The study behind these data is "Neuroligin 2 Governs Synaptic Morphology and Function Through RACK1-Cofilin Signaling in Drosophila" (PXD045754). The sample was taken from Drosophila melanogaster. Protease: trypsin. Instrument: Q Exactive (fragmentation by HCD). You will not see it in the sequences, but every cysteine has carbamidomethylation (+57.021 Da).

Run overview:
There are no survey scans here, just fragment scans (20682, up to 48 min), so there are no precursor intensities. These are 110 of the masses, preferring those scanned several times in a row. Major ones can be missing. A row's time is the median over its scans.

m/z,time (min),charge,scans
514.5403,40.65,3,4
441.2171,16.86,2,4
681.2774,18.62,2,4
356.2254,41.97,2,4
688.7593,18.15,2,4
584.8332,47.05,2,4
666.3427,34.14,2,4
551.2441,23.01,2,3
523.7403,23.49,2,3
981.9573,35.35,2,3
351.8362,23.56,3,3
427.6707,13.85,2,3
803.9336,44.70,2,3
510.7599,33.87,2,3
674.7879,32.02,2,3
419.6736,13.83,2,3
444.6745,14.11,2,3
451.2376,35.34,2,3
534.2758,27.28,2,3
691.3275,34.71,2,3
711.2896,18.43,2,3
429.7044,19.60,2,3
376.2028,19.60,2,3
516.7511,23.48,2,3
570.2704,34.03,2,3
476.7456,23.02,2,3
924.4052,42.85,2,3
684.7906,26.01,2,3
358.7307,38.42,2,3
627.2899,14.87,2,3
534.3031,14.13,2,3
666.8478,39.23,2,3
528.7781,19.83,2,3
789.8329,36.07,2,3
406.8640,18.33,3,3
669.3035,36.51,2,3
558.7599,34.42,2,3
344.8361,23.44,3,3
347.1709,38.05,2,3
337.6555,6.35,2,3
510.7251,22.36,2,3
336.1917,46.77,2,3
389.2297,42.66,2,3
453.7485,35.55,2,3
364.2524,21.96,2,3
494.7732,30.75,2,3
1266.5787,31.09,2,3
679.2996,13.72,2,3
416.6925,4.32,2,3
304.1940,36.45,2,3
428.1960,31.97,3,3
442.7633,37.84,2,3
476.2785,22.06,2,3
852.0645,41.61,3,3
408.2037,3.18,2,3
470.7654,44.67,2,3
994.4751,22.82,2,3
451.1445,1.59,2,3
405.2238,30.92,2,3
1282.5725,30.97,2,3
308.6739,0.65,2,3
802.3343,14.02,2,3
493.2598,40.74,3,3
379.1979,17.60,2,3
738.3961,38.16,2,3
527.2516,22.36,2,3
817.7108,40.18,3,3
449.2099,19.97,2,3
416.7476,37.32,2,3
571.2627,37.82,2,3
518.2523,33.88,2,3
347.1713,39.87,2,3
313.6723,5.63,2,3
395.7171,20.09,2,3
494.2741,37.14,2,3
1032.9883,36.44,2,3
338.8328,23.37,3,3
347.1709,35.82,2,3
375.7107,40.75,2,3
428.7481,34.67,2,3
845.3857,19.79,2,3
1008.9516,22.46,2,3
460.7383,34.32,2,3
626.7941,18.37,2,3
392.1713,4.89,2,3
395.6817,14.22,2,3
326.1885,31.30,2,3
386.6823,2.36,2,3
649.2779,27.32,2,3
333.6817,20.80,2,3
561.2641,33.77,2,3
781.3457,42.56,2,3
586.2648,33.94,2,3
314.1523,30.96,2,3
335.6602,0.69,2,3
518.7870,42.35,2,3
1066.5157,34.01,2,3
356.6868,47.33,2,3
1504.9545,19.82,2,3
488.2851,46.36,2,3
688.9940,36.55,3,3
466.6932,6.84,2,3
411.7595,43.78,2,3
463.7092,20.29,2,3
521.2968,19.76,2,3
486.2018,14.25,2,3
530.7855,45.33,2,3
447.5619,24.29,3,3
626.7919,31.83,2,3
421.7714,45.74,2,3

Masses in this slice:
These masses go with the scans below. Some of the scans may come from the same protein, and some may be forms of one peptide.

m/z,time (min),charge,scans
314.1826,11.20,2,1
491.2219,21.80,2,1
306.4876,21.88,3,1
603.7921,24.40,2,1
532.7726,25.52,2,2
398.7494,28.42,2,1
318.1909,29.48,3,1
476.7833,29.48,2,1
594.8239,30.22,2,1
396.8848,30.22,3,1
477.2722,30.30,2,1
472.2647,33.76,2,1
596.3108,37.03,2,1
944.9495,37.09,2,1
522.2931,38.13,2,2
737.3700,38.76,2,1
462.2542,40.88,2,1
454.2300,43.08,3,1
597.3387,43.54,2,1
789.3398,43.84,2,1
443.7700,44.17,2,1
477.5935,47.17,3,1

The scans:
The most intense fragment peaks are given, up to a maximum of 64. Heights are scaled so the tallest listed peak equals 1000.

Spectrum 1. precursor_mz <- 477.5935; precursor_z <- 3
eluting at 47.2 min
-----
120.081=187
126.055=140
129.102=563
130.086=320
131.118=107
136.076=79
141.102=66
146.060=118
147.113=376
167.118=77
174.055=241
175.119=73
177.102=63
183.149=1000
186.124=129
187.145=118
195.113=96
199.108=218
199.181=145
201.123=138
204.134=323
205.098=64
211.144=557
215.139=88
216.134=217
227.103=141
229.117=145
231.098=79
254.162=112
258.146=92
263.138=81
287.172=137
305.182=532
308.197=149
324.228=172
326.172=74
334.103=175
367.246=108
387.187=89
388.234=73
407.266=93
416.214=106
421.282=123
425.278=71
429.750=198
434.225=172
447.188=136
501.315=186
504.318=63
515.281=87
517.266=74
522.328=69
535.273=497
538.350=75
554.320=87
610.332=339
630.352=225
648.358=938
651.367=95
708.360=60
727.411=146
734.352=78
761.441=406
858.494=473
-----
Fragment ions:
147.113: y1+
326.172: y5++
708.360: y6+
254.162: b2+
367.246: b3+
610.332: b5+
129.102: y1-H2O+
130.086: y1-NH3+
258.146: y2-H2O+
387.187: y3-H2O+
175.119: b3-H2O++
120.081: immonium F
Assignment: RPLQDIGFVEEK (probable)
Apparently also in the isolation window: LLPELAAAR (2+, m/z 477.29): b3+ 324.228, y4+ 388.234, y5+ 501.315, y7+ 727.411

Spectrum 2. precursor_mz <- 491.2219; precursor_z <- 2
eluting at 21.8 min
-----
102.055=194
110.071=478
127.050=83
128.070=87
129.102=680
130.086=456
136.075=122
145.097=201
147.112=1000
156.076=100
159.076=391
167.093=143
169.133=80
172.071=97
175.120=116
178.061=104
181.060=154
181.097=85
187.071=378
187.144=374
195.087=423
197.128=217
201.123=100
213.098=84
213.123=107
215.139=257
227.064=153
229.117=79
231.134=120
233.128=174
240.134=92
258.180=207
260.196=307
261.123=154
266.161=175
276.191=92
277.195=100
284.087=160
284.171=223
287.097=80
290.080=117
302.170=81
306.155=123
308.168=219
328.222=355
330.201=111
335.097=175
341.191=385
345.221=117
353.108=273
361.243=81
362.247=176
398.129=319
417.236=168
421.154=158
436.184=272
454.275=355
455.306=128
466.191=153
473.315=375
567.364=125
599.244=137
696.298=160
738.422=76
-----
Fragment ions:
147.112: y1+
436.184: y3+
599.244: y4+
696.298: y5+
187.071: b2+
129.102: y1-H2O+
130.086: y1-NH3+
159.076: a2+
421.154: int(PYC)
102.055: immonium E
136.075: immonium Y
Assignment: DAVPYCEK (confident)

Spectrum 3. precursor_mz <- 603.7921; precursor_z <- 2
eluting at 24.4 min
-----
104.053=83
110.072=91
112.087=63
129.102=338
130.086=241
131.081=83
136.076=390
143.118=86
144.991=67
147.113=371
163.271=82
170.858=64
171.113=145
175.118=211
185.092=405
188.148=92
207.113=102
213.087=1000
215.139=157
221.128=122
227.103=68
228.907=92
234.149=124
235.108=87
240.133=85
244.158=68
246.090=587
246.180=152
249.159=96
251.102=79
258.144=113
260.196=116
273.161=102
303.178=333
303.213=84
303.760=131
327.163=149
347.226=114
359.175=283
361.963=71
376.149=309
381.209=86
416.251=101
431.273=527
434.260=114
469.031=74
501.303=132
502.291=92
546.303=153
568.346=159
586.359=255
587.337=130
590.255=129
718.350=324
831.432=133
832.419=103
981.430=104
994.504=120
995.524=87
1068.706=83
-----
Fragment ions:
147.113: y1+
303.213: y2+
431.273: y3+
546.303: y4+
718.350: y6+
831.432: y7+
994.504: y8+
213.087: b2+
376.149: b3+
129.102: y1-H2O+
130.086: y1-NH3+
185.092: a2+
112.087: immonium R-NH3
136.076: immonium Y
Assignment: PDYLGDDQRK (confident)

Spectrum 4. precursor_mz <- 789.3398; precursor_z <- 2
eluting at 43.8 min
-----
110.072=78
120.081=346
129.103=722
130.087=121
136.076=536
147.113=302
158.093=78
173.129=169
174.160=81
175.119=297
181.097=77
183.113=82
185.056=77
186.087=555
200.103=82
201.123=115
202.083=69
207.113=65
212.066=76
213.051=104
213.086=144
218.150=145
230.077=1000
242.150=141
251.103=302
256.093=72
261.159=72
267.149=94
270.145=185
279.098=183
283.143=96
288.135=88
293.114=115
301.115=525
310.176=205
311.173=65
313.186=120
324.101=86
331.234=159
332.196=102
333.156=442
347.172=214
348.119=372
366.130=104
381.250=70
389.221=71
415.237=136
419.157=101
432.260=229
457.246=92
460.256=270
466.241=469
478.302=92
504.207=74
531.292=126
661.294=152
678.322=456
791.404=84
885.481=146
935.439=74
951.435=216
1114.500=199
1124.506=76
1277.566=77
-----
Fragment ions:
175.119: y1+
466.241: y3+
678.322: y5+
791.404: y6+
951.435: y7+
1114.500: y8+
1277.566: y9+
230.077: b2+
301.115: b3+
158.093: y1-NH3+
661.294: y5-NH3+
212.066: b2-H2O+
213.051: b2-NH3+
202.083: a2+
504.207: int(PDYQ)
136.076: immonium Y
Assignment: DNAYYCIPDYQR (confident)

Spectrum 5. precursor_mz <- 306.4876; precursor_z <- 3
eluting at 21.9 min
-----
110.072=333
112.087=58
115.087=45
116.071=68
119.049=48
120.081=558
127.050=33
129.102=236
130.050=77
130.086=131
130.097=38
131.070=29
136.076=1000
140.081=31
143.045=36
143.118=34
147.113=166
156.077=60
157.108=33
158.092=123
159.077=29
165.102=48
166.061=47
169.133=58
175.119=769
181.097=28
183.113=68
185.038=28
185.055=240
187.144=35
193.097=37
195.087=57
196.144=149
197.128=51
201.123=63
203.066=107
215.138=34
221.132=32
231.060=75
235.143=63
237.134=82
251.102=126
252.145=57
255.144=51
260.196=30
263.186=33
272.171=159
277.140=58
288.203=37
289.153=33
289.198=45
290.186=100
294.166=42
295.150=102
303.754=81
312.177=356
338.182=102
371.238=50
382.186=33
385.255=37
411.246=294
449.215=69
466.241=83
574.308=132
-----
Fragment ions:
175.119: y1+
312.177: y2+
411.246: y3+
574.308: y4+
157.108: y1-H2O+
158.092: y1-NH3+
294.166: y2-H2O+
295.150: y2-NH3+
201.123: a2+
203.066: int(DD-CO)
231.060: int(DD)
237.134: int(VH)
110.072: immonium H
112.087: immonium R-NH3
136.076: immonium Y
Assignment: IDDYVHR (confident)

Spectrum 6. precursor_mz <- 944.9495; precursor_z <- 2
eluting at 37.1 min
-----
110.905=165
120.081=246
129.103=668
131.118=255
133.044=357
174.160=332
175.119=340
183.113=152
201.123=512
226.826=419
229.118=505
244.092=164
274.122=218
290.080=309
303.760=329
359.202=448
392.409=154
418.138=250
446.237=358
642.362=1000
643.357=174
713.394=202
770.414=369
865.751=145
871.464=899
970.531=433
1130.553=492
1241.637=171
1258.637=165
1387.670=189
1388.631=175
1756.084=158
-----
Fragment ions:
175.119: y1+
359.202: y3+
446.237: y4+
642.362: y6+
713.394: y7+
770.414: y8+
871.464: y9+
970.531: y10+
1130.553: y11+
1258.637: y12+
1387.670: y13+
229.118: b2+
201.123: a2+
274.122: int(LC)
290.080: int(CE)
418.138: int(CEQ)
133.044: immonium C(cam)
Assignment: EVLCEQCVTGAPVSPSR (confident)

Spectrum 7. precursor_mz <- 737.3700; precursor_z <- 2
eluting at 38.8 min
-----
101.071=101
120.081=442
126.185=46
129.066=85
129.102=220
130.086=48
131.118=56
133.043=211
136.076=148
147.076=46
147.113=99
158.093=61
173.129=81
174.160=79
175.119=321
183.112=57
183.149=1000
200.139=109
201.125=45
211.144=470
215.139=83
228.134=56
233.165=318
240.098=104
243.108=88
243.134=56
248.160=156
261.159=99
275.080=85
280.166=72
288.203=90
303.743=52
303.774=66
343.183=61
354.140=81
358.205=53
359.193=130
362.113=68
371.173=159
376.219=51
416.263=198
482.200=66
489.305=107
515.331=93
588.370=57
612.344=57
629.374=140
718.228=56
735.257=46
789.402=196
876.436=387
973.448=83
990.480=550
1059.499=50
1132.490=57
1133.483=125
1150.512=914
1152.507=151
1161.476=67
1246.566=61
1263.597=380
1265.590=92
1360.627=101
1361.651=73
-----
Fragment ions:
175.119: y1+
288.203: y2+
416.263: y3+
515.331: y4+
629.374: y5+
789.402: y6+
876.436: y7+
990.480: y8+
1150.512: y9+
1263.597: y10+
211.144: b2+
158.093: y1-NH3+
612.344: y5-NH3+
973.448: y8-NH3+
1132.490: y9-H2O+
1133.483: y9-NH3+
1246.566: y10-NH3+
183.149: a2+
200.139: int(VQ-CO)
228.134: int(VQ)
275.080: int(CN)
362.113: int(CNS)
371.173: int(PLC)
101.071: immonium Q
133.043: immonium C(cam)
Assignment: IPLCNSCNVQIR (confident)

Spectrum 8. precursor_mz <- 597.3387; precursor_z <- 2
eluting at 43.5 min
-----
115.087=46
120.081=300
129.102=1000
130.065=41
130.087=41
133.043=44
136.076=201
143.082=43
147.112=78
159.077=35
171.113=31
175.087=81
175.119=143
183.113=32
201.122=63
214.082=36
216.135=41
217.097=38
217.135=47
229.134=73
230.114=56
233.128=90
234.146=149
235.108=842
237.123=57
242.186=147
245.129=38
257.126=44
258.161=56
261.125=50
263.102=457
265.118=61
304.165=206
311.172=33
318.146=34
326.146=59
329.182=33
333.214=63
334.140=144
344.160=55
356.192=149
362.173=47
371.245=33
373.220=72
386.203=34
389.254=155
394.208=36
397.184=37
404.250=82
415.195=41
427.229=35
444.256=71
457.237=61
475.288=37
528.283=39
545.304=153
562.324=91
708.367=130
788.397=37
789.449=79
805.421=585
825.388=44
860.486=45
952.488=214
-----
Fragment ions:
175.119: y1+
373.220: y3+
444.256: y4+
545.304: y5+
708.367: y6+
805.421: y7+
952.488: y8+
242.186: b2+
389.254: b3+
356.192: y3-NH3+
427.229: y4-NH3+
528.283: y5-NH3+
788.397: y7-NH3+
394.208: y7-H2O++
371.245: b3-H2O+
344.160: int(PYT-H2O)
362.173: int(PYT)
120.081: immonium F
136.076: immonium Y
Assignment: IKFPYTAPTR (confident)
Apparently also in the isolation window: DFAAGGISAAVSK (2+, m/z 597.31): y1+ 147.112, y2+ 234.146, b2+ 263.102, y3+ 333.214, b3+ 334.140, y4+ 404.250, y5+ 475.288, y9+ 789.449, y10+ 860.486

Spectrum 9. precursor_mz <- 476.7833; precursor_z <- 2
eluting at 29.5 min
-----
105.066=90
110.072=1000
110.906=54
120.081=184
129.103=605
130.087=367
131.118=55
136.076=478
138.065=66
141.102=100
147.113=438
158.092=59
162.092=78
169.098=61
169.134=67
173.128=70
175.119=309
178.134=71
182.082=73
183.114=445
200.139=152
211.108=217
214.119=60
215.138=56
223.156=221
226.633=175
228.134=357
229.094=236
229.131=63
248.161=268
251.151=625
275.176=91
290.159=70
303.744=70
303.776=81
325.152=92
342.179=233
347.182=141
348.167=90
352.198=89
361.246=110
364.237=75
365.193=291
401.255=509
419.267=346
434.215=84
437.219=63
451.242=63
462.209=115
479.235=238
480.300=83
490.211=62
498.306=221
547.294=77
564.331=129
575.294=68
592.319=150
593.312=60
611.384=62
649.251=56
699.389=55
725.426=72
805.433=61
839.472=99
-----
Fragment ions:
147.113: y1+
248.161: y2+
361.246: y3+
498.306: y4+
611.384: y5+
725.426: y6+
839.472: y7+
228.134: b2+
342.179: b3+
592.319: b5+
129.103: y1-H2O+
130.087: y1-NH3+
480.300: y4-H2O+
211.108: b2-NH3+
325.152: b3-NH3+
575.294: b5-NH3+
200.139: a2+
352.198: int(HLT)
364.237: int(LHL)
365.193: int(NLH)
479.235: int(NNLH)
110.072: immonium H
Assignment: LNNLHLTK (confident)

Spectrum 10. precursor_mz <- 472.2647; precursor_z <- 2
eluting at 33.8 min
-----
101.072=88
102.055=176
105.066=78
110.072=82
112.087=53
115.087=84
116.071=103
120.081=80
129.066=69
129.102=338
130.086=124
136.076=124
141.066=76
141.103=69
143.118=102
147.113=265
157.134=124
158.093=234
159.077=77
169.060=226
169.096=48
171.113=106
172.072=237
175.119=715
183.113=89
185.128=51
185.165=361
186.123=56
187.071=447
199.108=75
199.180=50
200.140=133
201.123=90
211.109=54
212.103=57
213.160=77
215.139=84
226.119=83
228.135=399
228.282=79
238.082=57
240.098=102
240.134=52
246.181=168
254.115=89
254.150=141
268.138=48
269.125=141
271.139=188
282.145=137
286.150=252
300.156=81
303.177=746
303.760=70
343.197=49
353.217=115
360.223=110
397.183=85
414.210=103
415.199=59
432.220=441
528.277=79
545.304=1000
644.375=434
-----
Fragment ions:
175.119: y1+
303.177: y2+
432.220: y3+
545.304: y4+
644.375: y5+
187.071: b2+
300.156: b3+
158.093: y1-NH3+
286.150: y2-NH3+
414.210: y3-H2O+
528.277: y4-NH3+
169.060: b2-H2O+
282.145: b3-H2O+
102.055: a1+
159.077: a2+
143.118: int(GL-CO)
171.113: int(GL)
185.165: int(LV-CO)
213.160: int(LV)
101.072: immonium Q
112.087: immonium R-NH3
Assignment: EGLVIEQR (confident)

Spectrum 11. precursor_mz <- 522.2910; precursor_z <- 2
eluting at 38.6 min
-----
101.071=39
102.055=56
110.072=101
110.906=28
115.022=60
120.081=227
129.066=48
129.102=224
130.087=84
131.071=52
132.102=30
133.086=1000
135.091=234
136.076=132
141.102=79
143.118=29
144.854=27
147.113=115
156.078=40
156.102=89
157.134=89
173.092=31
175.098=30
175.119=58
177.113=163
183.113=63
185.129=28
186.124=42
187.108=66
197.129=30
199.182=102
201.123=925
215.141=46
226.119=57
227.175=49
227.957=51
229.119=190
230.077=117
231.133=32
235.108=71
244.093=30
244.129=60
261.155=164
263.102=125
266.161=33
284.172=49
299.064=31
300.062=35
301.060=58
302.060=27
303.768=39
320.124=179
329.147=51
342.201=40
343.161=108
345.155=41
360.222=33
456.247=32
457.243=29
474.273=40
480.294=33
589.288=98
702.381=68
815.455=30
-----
Fragment ions:
147.113: y1+
261.155: y2+
360.222: y3+
474.273: y4+
589.288: y5+
702.381: y6+
815.455: y7+
229.119: b2+
342.201: b3+
129.102: y1-H2O+
130.087: y1-NH3+
244.129: y2-NH3+
457.243: y4-NH3+
201.123: a2+
329.147: int(DNV)
343.161: int(IDN)
456.247: int(IIDN)
Assignment: DIIIDNVNK (confident)

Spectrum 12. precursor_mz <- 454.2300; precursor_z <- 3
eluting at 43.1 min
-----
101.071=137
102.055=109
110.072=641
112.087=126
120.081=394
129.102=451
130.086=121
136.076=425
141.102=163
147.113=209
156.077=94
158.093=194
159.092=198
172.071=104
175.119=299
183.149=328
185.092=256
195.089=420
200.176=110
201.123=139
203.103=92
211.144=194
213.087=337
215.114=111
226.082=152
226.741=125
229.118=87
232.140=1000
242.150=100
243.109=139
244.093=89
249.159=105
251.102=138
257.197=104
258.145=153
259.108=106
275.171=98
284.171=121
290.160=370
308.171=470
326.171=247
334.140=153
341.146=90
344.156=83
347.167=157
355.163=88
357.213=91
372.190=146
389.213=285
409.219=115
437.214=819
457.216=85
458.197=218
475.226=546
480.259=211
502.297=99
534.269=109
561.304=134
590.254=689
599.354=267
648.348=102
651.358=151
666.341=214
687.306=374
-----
Fragment ions:
175.119: y1+
232.140: y2+
347.167: y3+
475.226: y4+
590.254: y5+
687.306: y6+
344.156: y6++
357.213: b3+
561.304: b5+
158.093: y1-NH3+
215.114: y2-NH3+
457.216: y4-H2O+
458.197: y4-NH3+
211.144: b2-NH3+
200.176: a2+
326.171: int(LPD)
334.140: int(EFG)
341.146: int(PDQ)
101.071: immonium Q
102.055: immonium E
112.087: immonium R-NH3
120.081: immonium F
Assignment: KVEFGLPDQDGR (probable)

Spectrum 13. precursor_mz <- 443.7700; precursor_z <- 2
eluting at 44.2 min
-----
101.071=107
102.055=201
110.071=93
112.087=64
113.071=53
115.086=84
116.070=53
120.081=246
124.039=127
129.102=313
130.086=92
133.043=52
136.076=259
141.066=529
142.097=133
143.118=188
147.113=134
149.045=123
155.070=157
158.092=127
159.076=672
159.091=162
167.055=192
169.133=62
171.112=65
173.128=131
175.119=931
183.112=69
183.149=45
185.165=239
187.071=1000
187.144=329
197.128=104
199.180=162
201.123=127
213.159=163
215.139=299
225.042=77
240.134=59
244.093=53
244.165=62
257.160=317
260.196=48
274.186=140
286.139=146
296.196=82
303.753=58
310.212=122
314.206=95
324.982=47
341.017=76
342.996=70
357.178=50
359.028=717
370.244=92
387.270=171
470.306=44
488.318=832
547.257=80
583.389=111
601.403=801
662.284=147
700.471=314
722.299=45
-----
Fragment ions:
175.119: y1+
274.186: y2+
387.270: y3+
488.318: y4+
601.403: y5+
700.471: y6+
187.071: b2+
286.139: b3+
158.092: y1-NH3+
257.160: y2-NH3+
370.244: y3-NH3+
470.306: y4-H2O+
583.389: y5-H2O+
159.076: a2+
185.165: int(VL-CO)
187.144: int(LT-CO)
197.128: int(LT-H2O)
213.159: int(VL)
215.139: int(LT)
296.196: int(VLT-H2O)
314.206: int(VLT)
102.055: immonium E
112.087: immonium R-NH3
Assignment: GEVLTIVR (confident)

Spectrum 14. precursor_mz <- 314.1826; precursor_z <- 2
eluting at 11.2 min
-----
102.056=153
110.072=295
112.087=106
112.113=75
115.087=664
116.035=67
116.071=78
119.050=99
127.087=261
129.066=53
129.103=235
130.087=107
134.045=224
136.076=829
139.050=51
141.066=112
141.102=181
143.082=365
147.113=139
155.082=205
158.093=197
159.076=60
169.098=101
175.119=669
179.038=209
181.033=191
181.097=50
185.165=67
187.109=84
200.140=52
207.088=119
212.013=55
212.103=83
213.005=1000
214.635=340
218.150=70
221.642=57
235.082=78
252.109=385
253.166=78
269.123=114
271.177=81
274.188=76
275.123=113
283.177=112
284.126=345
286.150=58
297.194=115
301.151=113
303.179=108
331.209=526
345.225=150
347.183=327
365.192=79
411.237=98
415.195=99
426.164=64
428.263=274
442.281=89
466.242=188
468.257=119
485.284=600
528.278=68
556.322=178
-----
Fragment ions:
175.119: y1+
274.188: y2+
331.209: y3+
428.263: y4+
214.635: y4++
485.284: y5+
556.322: y6+
143.082: b2+
158.093: y1-NH3+
411.237: y4-NH3+
468.257: y5-NH3+
115.087: a2+
212.103: int(GPG)
112.087: immonium R-NH3
Assignment: AAGPGVR (confident)

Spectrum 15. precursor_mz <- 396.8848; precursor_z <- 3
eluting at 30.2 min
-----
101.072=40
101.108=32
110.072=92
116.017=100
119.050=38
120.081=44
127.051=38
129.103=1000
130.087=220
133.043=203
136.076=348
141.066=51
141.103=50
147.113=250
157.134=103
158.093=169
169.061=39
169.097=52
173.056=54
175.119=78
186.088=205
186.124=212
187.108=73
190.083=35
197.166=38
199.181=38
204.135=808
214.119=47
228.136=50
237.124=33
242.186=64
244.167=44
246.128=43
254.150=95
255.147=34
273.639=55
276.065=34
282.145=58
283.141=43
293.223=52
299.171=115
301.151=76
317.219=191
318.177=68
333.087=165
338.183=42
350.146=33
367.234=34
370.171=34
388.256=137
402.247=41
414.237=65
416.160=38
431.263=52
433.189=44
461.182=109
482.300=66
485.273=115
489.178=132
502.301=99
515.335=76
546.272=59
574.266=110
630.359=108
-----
Fragment ions:
147.113: y1+
204.135: y2+
317.219: y3+
388.256: y4+
502.301: y5+
242.186: b2+
414.237: b4+
574.266: b5+
129.103: y1-H2O+
130.087: y1-NH3+
186.124: y2-H2O+
187.108: y2-NH3+
485.273: y5-NH3+
141.103: b3-H2O++
546.272: a5+
299.171: int(LNA)
301.151: int(KGD)
333.087: int(GDC)
461.182: int(KGDC)
101.108: immonium K
133.043: immonium C(cam)
Assignment: IKGDCLNAIGK (confident)

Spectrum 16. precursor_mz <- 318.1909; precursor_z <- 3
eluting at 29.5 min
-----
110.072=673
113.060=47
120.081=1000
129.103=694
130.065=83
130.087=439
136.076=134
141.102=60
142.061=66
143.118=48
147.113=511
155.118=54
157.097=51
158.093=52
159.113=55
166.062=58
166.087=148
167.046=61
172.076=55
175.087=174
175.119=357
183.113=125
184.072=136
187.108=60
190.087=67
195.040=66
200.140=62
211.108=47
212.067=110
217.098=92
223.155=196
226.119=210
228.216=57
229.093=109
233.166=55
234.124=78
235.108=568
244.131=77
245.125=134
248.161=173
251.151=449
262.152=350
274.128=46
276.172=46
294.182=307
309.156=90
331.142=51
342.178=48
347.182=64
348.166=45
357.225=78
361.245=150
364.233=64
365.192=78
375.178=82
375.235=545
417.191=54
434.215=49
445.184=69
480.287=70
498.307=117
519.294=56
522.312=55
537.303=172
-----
The same neutral mass as scan 9, in a different charge state and at about the same time. Recurring here: scan 9's b3+, y1+, y2+, y3+ and y4+.
Fragment ions:
147.113: y1+
248.161: y2+
361.245: y3+
498.307: y4+
342.178: b3+
129.103: y1-H2O+
130.087: y1-NH3+
211.108: b2-NH3+
200.140: a2+
364.233: int(LHL)
365.192: int(NLH)
110.072: immonium H
Assignment: LNNLHLTK (confident)

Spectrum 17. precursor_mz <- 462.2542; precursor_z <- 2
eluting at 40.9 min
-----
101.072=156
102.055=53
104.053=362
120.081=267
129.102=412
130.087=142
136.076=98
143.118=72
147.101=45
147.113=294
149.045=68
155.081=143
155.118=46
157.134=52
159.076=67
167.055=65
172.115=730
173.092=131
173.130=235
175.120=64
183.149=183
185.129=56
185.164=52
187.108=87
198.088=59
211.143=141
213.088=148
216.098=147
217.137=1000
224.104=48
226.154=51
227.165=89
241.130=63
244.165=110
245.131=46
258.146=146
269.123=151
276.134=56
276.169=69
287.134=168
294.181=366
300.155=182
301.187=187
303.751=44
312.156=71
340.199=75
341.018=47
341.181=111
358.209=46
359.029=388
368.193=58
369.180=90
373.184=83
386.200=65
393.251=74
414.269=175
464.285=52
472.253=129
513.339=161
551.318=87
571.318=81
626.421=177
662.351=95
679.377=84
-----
Fragment ions:
147.113: y1+
294.181: y2+
393.251: y3+
464.285: y4+
551.318: y5+
679.377: y6+
245.131: b2+
129.102: y1-H2O+
130.087: y1-NH3+
276.169: y2-H2O+
662.351: y6-NH3+
217.137: a2+
258.146: int(SAV)
269.123: int(QSA-H2O)
287.134: int(QSA)
386.200: int(QSAV)
101.072: immonium Q
104.053: immonium M
120.081: immonium F
Assignment: MIQSAVFK (confident)
Apparently also in the isolation window: EAPLVLGPK (2+, m/z 462.28): y2+ 244.165, y3+ 301.187, y4+ 414.269, y5+ 513.339, y6+ 626.421

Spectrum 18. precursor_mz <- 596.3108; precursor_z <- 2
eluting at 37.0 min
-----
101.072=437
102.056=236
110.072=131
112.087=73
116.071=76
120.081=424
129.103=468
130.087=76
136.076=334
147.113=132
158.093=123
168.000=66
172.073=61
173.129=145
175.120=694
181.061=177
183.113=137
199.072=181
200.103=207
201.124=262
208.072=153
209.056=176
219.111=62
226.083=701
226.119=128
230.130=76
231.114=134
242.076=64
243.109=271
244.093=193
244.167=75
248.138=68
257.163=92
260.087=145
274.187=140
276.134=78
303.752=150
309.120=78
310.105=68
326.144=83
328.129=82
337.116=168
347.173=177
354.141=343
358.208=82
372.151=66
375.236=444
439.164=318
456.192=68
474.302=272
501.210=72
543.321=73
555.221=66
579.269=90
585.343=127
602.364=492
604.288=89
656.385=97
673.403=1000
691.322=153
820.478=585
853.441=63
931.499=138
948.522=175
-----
Fragment ions:
175.120: y1+
274.187: y2+
375.236: y3+
474.302: y4+
602.364: y5+
673.403: y6+
820.478: y7+
948.522: y8+
244.093: b2+
372.151: b3+
158.093: y1-NH3+
257.163: y2-NH3+
358.208: y3-NH3+
585.343: y5-NH3+
931.499: y8-NH3+
226.083: b2-H2O+
354.141: b3-H2O+
501.210: b4-H2O+
102.056: a1+
173.129: int(VT-CO)
183.113: int(VT-H2O)
200.103: int(AQ)
201.124: int(VT)
219.111: int(FA)
243.109: int(NQ)
248.138: int(QF-CO)
276.134: int(QF)
347.173: int(QFA)
101.072: immonium Q
112.087: immonium R-NH3
120.081: immonium F
Assignment: ENQFAQVTVR (confident)

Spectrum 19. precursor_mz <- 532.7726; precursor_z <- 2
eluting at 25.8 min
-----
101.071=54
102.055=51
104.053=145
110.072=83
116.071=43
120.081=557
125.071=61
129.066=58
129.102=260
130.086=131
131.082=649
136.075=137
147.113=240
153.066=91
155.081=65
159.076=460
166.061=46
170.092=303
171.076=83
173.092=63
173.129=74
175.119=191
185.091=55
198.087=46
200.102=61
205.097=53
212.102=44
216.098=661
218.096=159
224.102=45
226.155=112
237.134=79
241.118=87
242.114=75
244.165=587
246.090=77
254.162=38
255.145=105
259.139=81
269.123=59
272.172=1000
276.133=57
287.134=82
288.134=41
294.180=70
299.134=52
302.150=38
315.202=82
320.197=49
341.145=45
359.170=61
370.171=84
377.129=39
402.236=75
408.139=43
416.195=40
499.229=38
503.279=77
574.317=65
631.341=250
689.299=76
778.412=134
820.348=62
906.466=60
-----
Fragment ions:
147.113: y1+
244.165: y2+
315.202: y3+
402.236: y4+
503.279: y5+
574.317: y6+
631.341: y7+
778.412: y8+
906.466: y10+
159.076: b2+
216.098: b3+
287.134: b4+
129.102: y1-H2O+
130.086: y1-NH3+
226.155: y2-H2O+
198.087: b3-H2O+
269.123: b4-H2O+
416.195: b5-H2O+
131.082: a2+
259.139: a4+
101.071: int(AG-CO)
129.066: int(AG)
155.081: int(AT-H2O)
173.092: int(AT)
200.102: int(AGA)
205.097: int(FG)
276.133: int(GAF)
120.081: immonium F
Assignment: SAGAFGATSAPK (confident)

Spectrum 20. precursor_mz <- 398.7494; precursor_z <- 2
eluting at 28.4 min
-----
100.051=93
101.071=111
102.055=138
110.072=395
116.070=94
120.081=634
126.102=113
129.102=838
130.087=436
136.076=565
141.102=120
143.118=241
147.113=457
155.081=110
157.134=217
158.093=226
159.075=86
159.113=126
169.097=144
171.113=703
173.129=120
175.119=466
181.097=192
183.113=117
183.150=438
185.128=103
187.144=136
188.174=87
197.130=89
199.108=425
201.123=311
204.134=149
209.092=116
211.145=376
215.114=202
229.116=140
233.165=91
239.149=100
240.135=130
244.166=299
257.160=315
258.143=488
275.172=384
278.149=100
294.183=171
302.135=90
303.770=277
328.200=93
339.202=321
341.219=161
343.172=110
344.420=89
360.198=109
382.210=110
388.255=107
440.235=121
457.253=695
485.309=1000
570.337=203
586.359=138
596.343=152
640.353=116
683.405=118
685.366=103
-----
Fragment ions:
147.113: y1+
275.172: y2+
388.255: y3+
485.309: y4+
586.359: y5+
683.405: y6+
211.145: b2+
129.102: y1-H2O+
130.087: y1-NH3+
257.160: y2-H2O+
258.143: y2-NH3+
294.183: b3-H2O+
183.150: a2+
339.202: int(PIQ)
101.071: immonium Q
Assignment: IPTPIQK (confident)

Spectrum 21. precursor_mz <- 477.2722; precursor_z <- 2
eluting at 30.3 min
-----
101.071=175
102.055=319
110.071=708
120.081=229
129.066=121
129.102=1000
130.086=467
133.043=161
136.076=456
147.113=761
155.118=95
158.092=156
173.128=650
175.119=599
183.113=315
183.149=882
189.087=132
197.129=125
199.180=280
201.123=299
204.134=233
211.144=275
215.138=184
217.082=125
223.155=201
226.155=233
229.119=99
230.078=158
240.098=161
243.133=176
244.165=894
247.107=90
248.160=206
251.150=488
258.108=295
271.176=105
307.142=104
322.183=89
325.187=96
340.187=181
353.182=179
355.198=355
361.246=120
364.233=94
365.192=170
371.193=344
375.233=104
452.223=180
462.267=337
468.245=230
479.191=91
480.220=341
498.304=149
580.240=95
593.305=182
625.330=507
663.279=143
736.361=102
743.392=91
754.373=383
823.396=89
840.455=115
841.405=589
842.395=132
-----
Compared with scan 9, the neutral mass is about 0.98 Da heavier. Recurring here: scan 9's y1+, y2+, y3+ and y4+. Shifted by that mass: scan 9's b2+ to 229.119, b5+ to 593.305, y7+ to 840.455.
Fragment ions:
147.113: y1+
248.160: y2+
361.246: y3+
498.304: y4+
840.455: y7+
229.119: b2+
593.305: b5+
129.102: y1-H2O+
130.086: y1-NH3+
201.123: a2+
110.071: immonium H
Assignment: LN(deam)NLHLTK (probable) / PLEQIEPK (unlikely)

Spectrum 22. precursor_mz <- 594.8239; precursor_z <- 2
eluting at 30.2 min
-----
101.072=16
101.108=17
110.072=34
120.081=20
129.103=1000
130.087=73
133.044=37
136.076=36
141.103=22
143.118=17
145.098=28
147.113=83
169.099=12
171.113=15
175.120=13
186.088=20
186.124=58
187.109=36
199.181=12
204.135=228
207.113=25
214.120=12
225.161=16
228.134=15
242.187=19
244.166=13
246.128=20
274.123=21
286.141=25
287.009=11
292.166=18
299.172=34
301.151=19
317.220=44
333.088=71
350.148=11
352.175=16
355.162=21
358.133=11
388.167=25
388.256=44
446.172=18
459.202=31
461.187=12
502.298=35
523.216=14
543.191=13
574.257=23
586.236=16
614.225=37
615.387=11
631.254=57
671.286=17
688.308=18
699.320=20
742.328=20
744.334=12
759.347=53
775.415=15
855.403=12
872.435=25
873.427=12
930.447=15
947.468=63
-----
The same neutral mass as scan 15, at another charge and at about the same time. The peaks in common include scan 15's b2+, b5+, y1+, y2+, y3+, y4+ and y5+.
Fragment ions:
147.113: y1+
204.135: y2+
317.220: y3+
388.256: y4+
502.298: y5+
615.387: y6+
775.415: y7+
947.468: y9+
242.187: b2+
574.257: b5+
872.435: b8+
129.103: y1-H2O+
130.087: y1-NH3+
186.124: y2-H2O+
187.109: y2-NH3+
873.427: y8-NH3+
930.447: y9-NH3+
225.161: b2-NH3+
855.403: b8-NH3+
299.172: int(LNA)
301.151: int(KGD)
333.088: int(GDC)
388.167: int(CLN)
446.172: int(GDCL)
459.202: int(CLNA)
101.108: immonium K
133.044: immonium C(cam)
Assignment: IKGDCLNAIGK (confident)

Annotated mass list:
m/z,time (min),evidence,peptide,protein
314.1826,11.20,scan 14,AAGPGVR,Zasp52
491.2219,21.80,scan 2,DAVPYCEK,Unc-115a
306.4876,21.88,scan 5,IDDYVHR,vas
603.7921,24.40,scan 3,PDYLGDDQRK,Rpt1
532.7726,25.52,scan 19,SAGAFGATSAPK,Zasp52
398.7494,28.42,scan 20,IPTPIQK,vas
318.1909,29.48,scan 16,LNNLHLTK,RpL14
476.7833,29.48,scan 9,LNNLHLTK,RpL14
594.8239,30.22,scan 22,IKGDCLNAIGK,Zasp52
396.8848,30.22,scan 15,IKGDCLNAIGK,Zasp52
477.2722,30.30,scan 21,LN(deam)NLHLTK (modification uncertain),RpL14
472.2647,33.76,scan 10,EGLVIEQR,Zasp52
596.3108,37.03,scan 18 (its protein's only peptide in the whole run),ENQFAQVTVR,mRpL45 (rests on one peptide)
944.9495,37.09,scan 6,EVLCEQCVTGAPVSPSR,Unc-115a
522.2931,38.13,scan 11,DIIIDNVNK,vas
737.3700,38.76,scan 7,IPLCNSCNVQIR,Zasp52
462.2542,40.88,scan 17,MIQSAVFK,Srp54k
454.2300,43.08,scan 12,KVEFGLPDQDGR,Rpt1
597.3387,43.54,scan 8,IKFPYTAPTR,RpL14
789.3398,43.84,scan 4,DNAYYCIPDYQR,Unc-115a
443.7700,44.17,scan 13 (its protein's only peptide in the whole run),GEVLTIVR,Crk (rests on one peptide)
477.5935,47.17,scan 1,RPLQDIGFVEEK,Zasp52

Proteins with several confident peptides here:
- Scans 1, 7, 10, 14, 15, 19 and 22: 6 peptides of PDZ and LIM domain protein Zasp (Zasp52, A1ZA47). These scans cover residues 815-822, 1990-2001, 2010-2028, 2053-2064 and 2088-2098 of its 2194 residues.
- Scans 2, 4 and 6: 3 peptides of Uncoordinated 115a, isoform B (Unc-115a, E1JIH3). These scans cover residues 88-99, 150-166 and 253-260 of its 844 residues.
- Scans 3 and 12: 2 peptides of 26S proteasome regulatory subunit 7 (Rpt1, Q7KMQ0). These scans cover residues 2-11 and 340-351 of its 433 residues.
- Scans 5, 11 and 20: 3 peptides of ATP-dependent RNA helicase vasa (vas, P09052). These scans cover residues 254-262, 267-273 and 570-576 of its 661 residues.
- Scans 8, 9, 16 and 21: 2 peptides of Large ribosomal subunit protein eL14 (RpL14, P55841). These scans cover residues 52-59 and 62-71 of its 166 residues.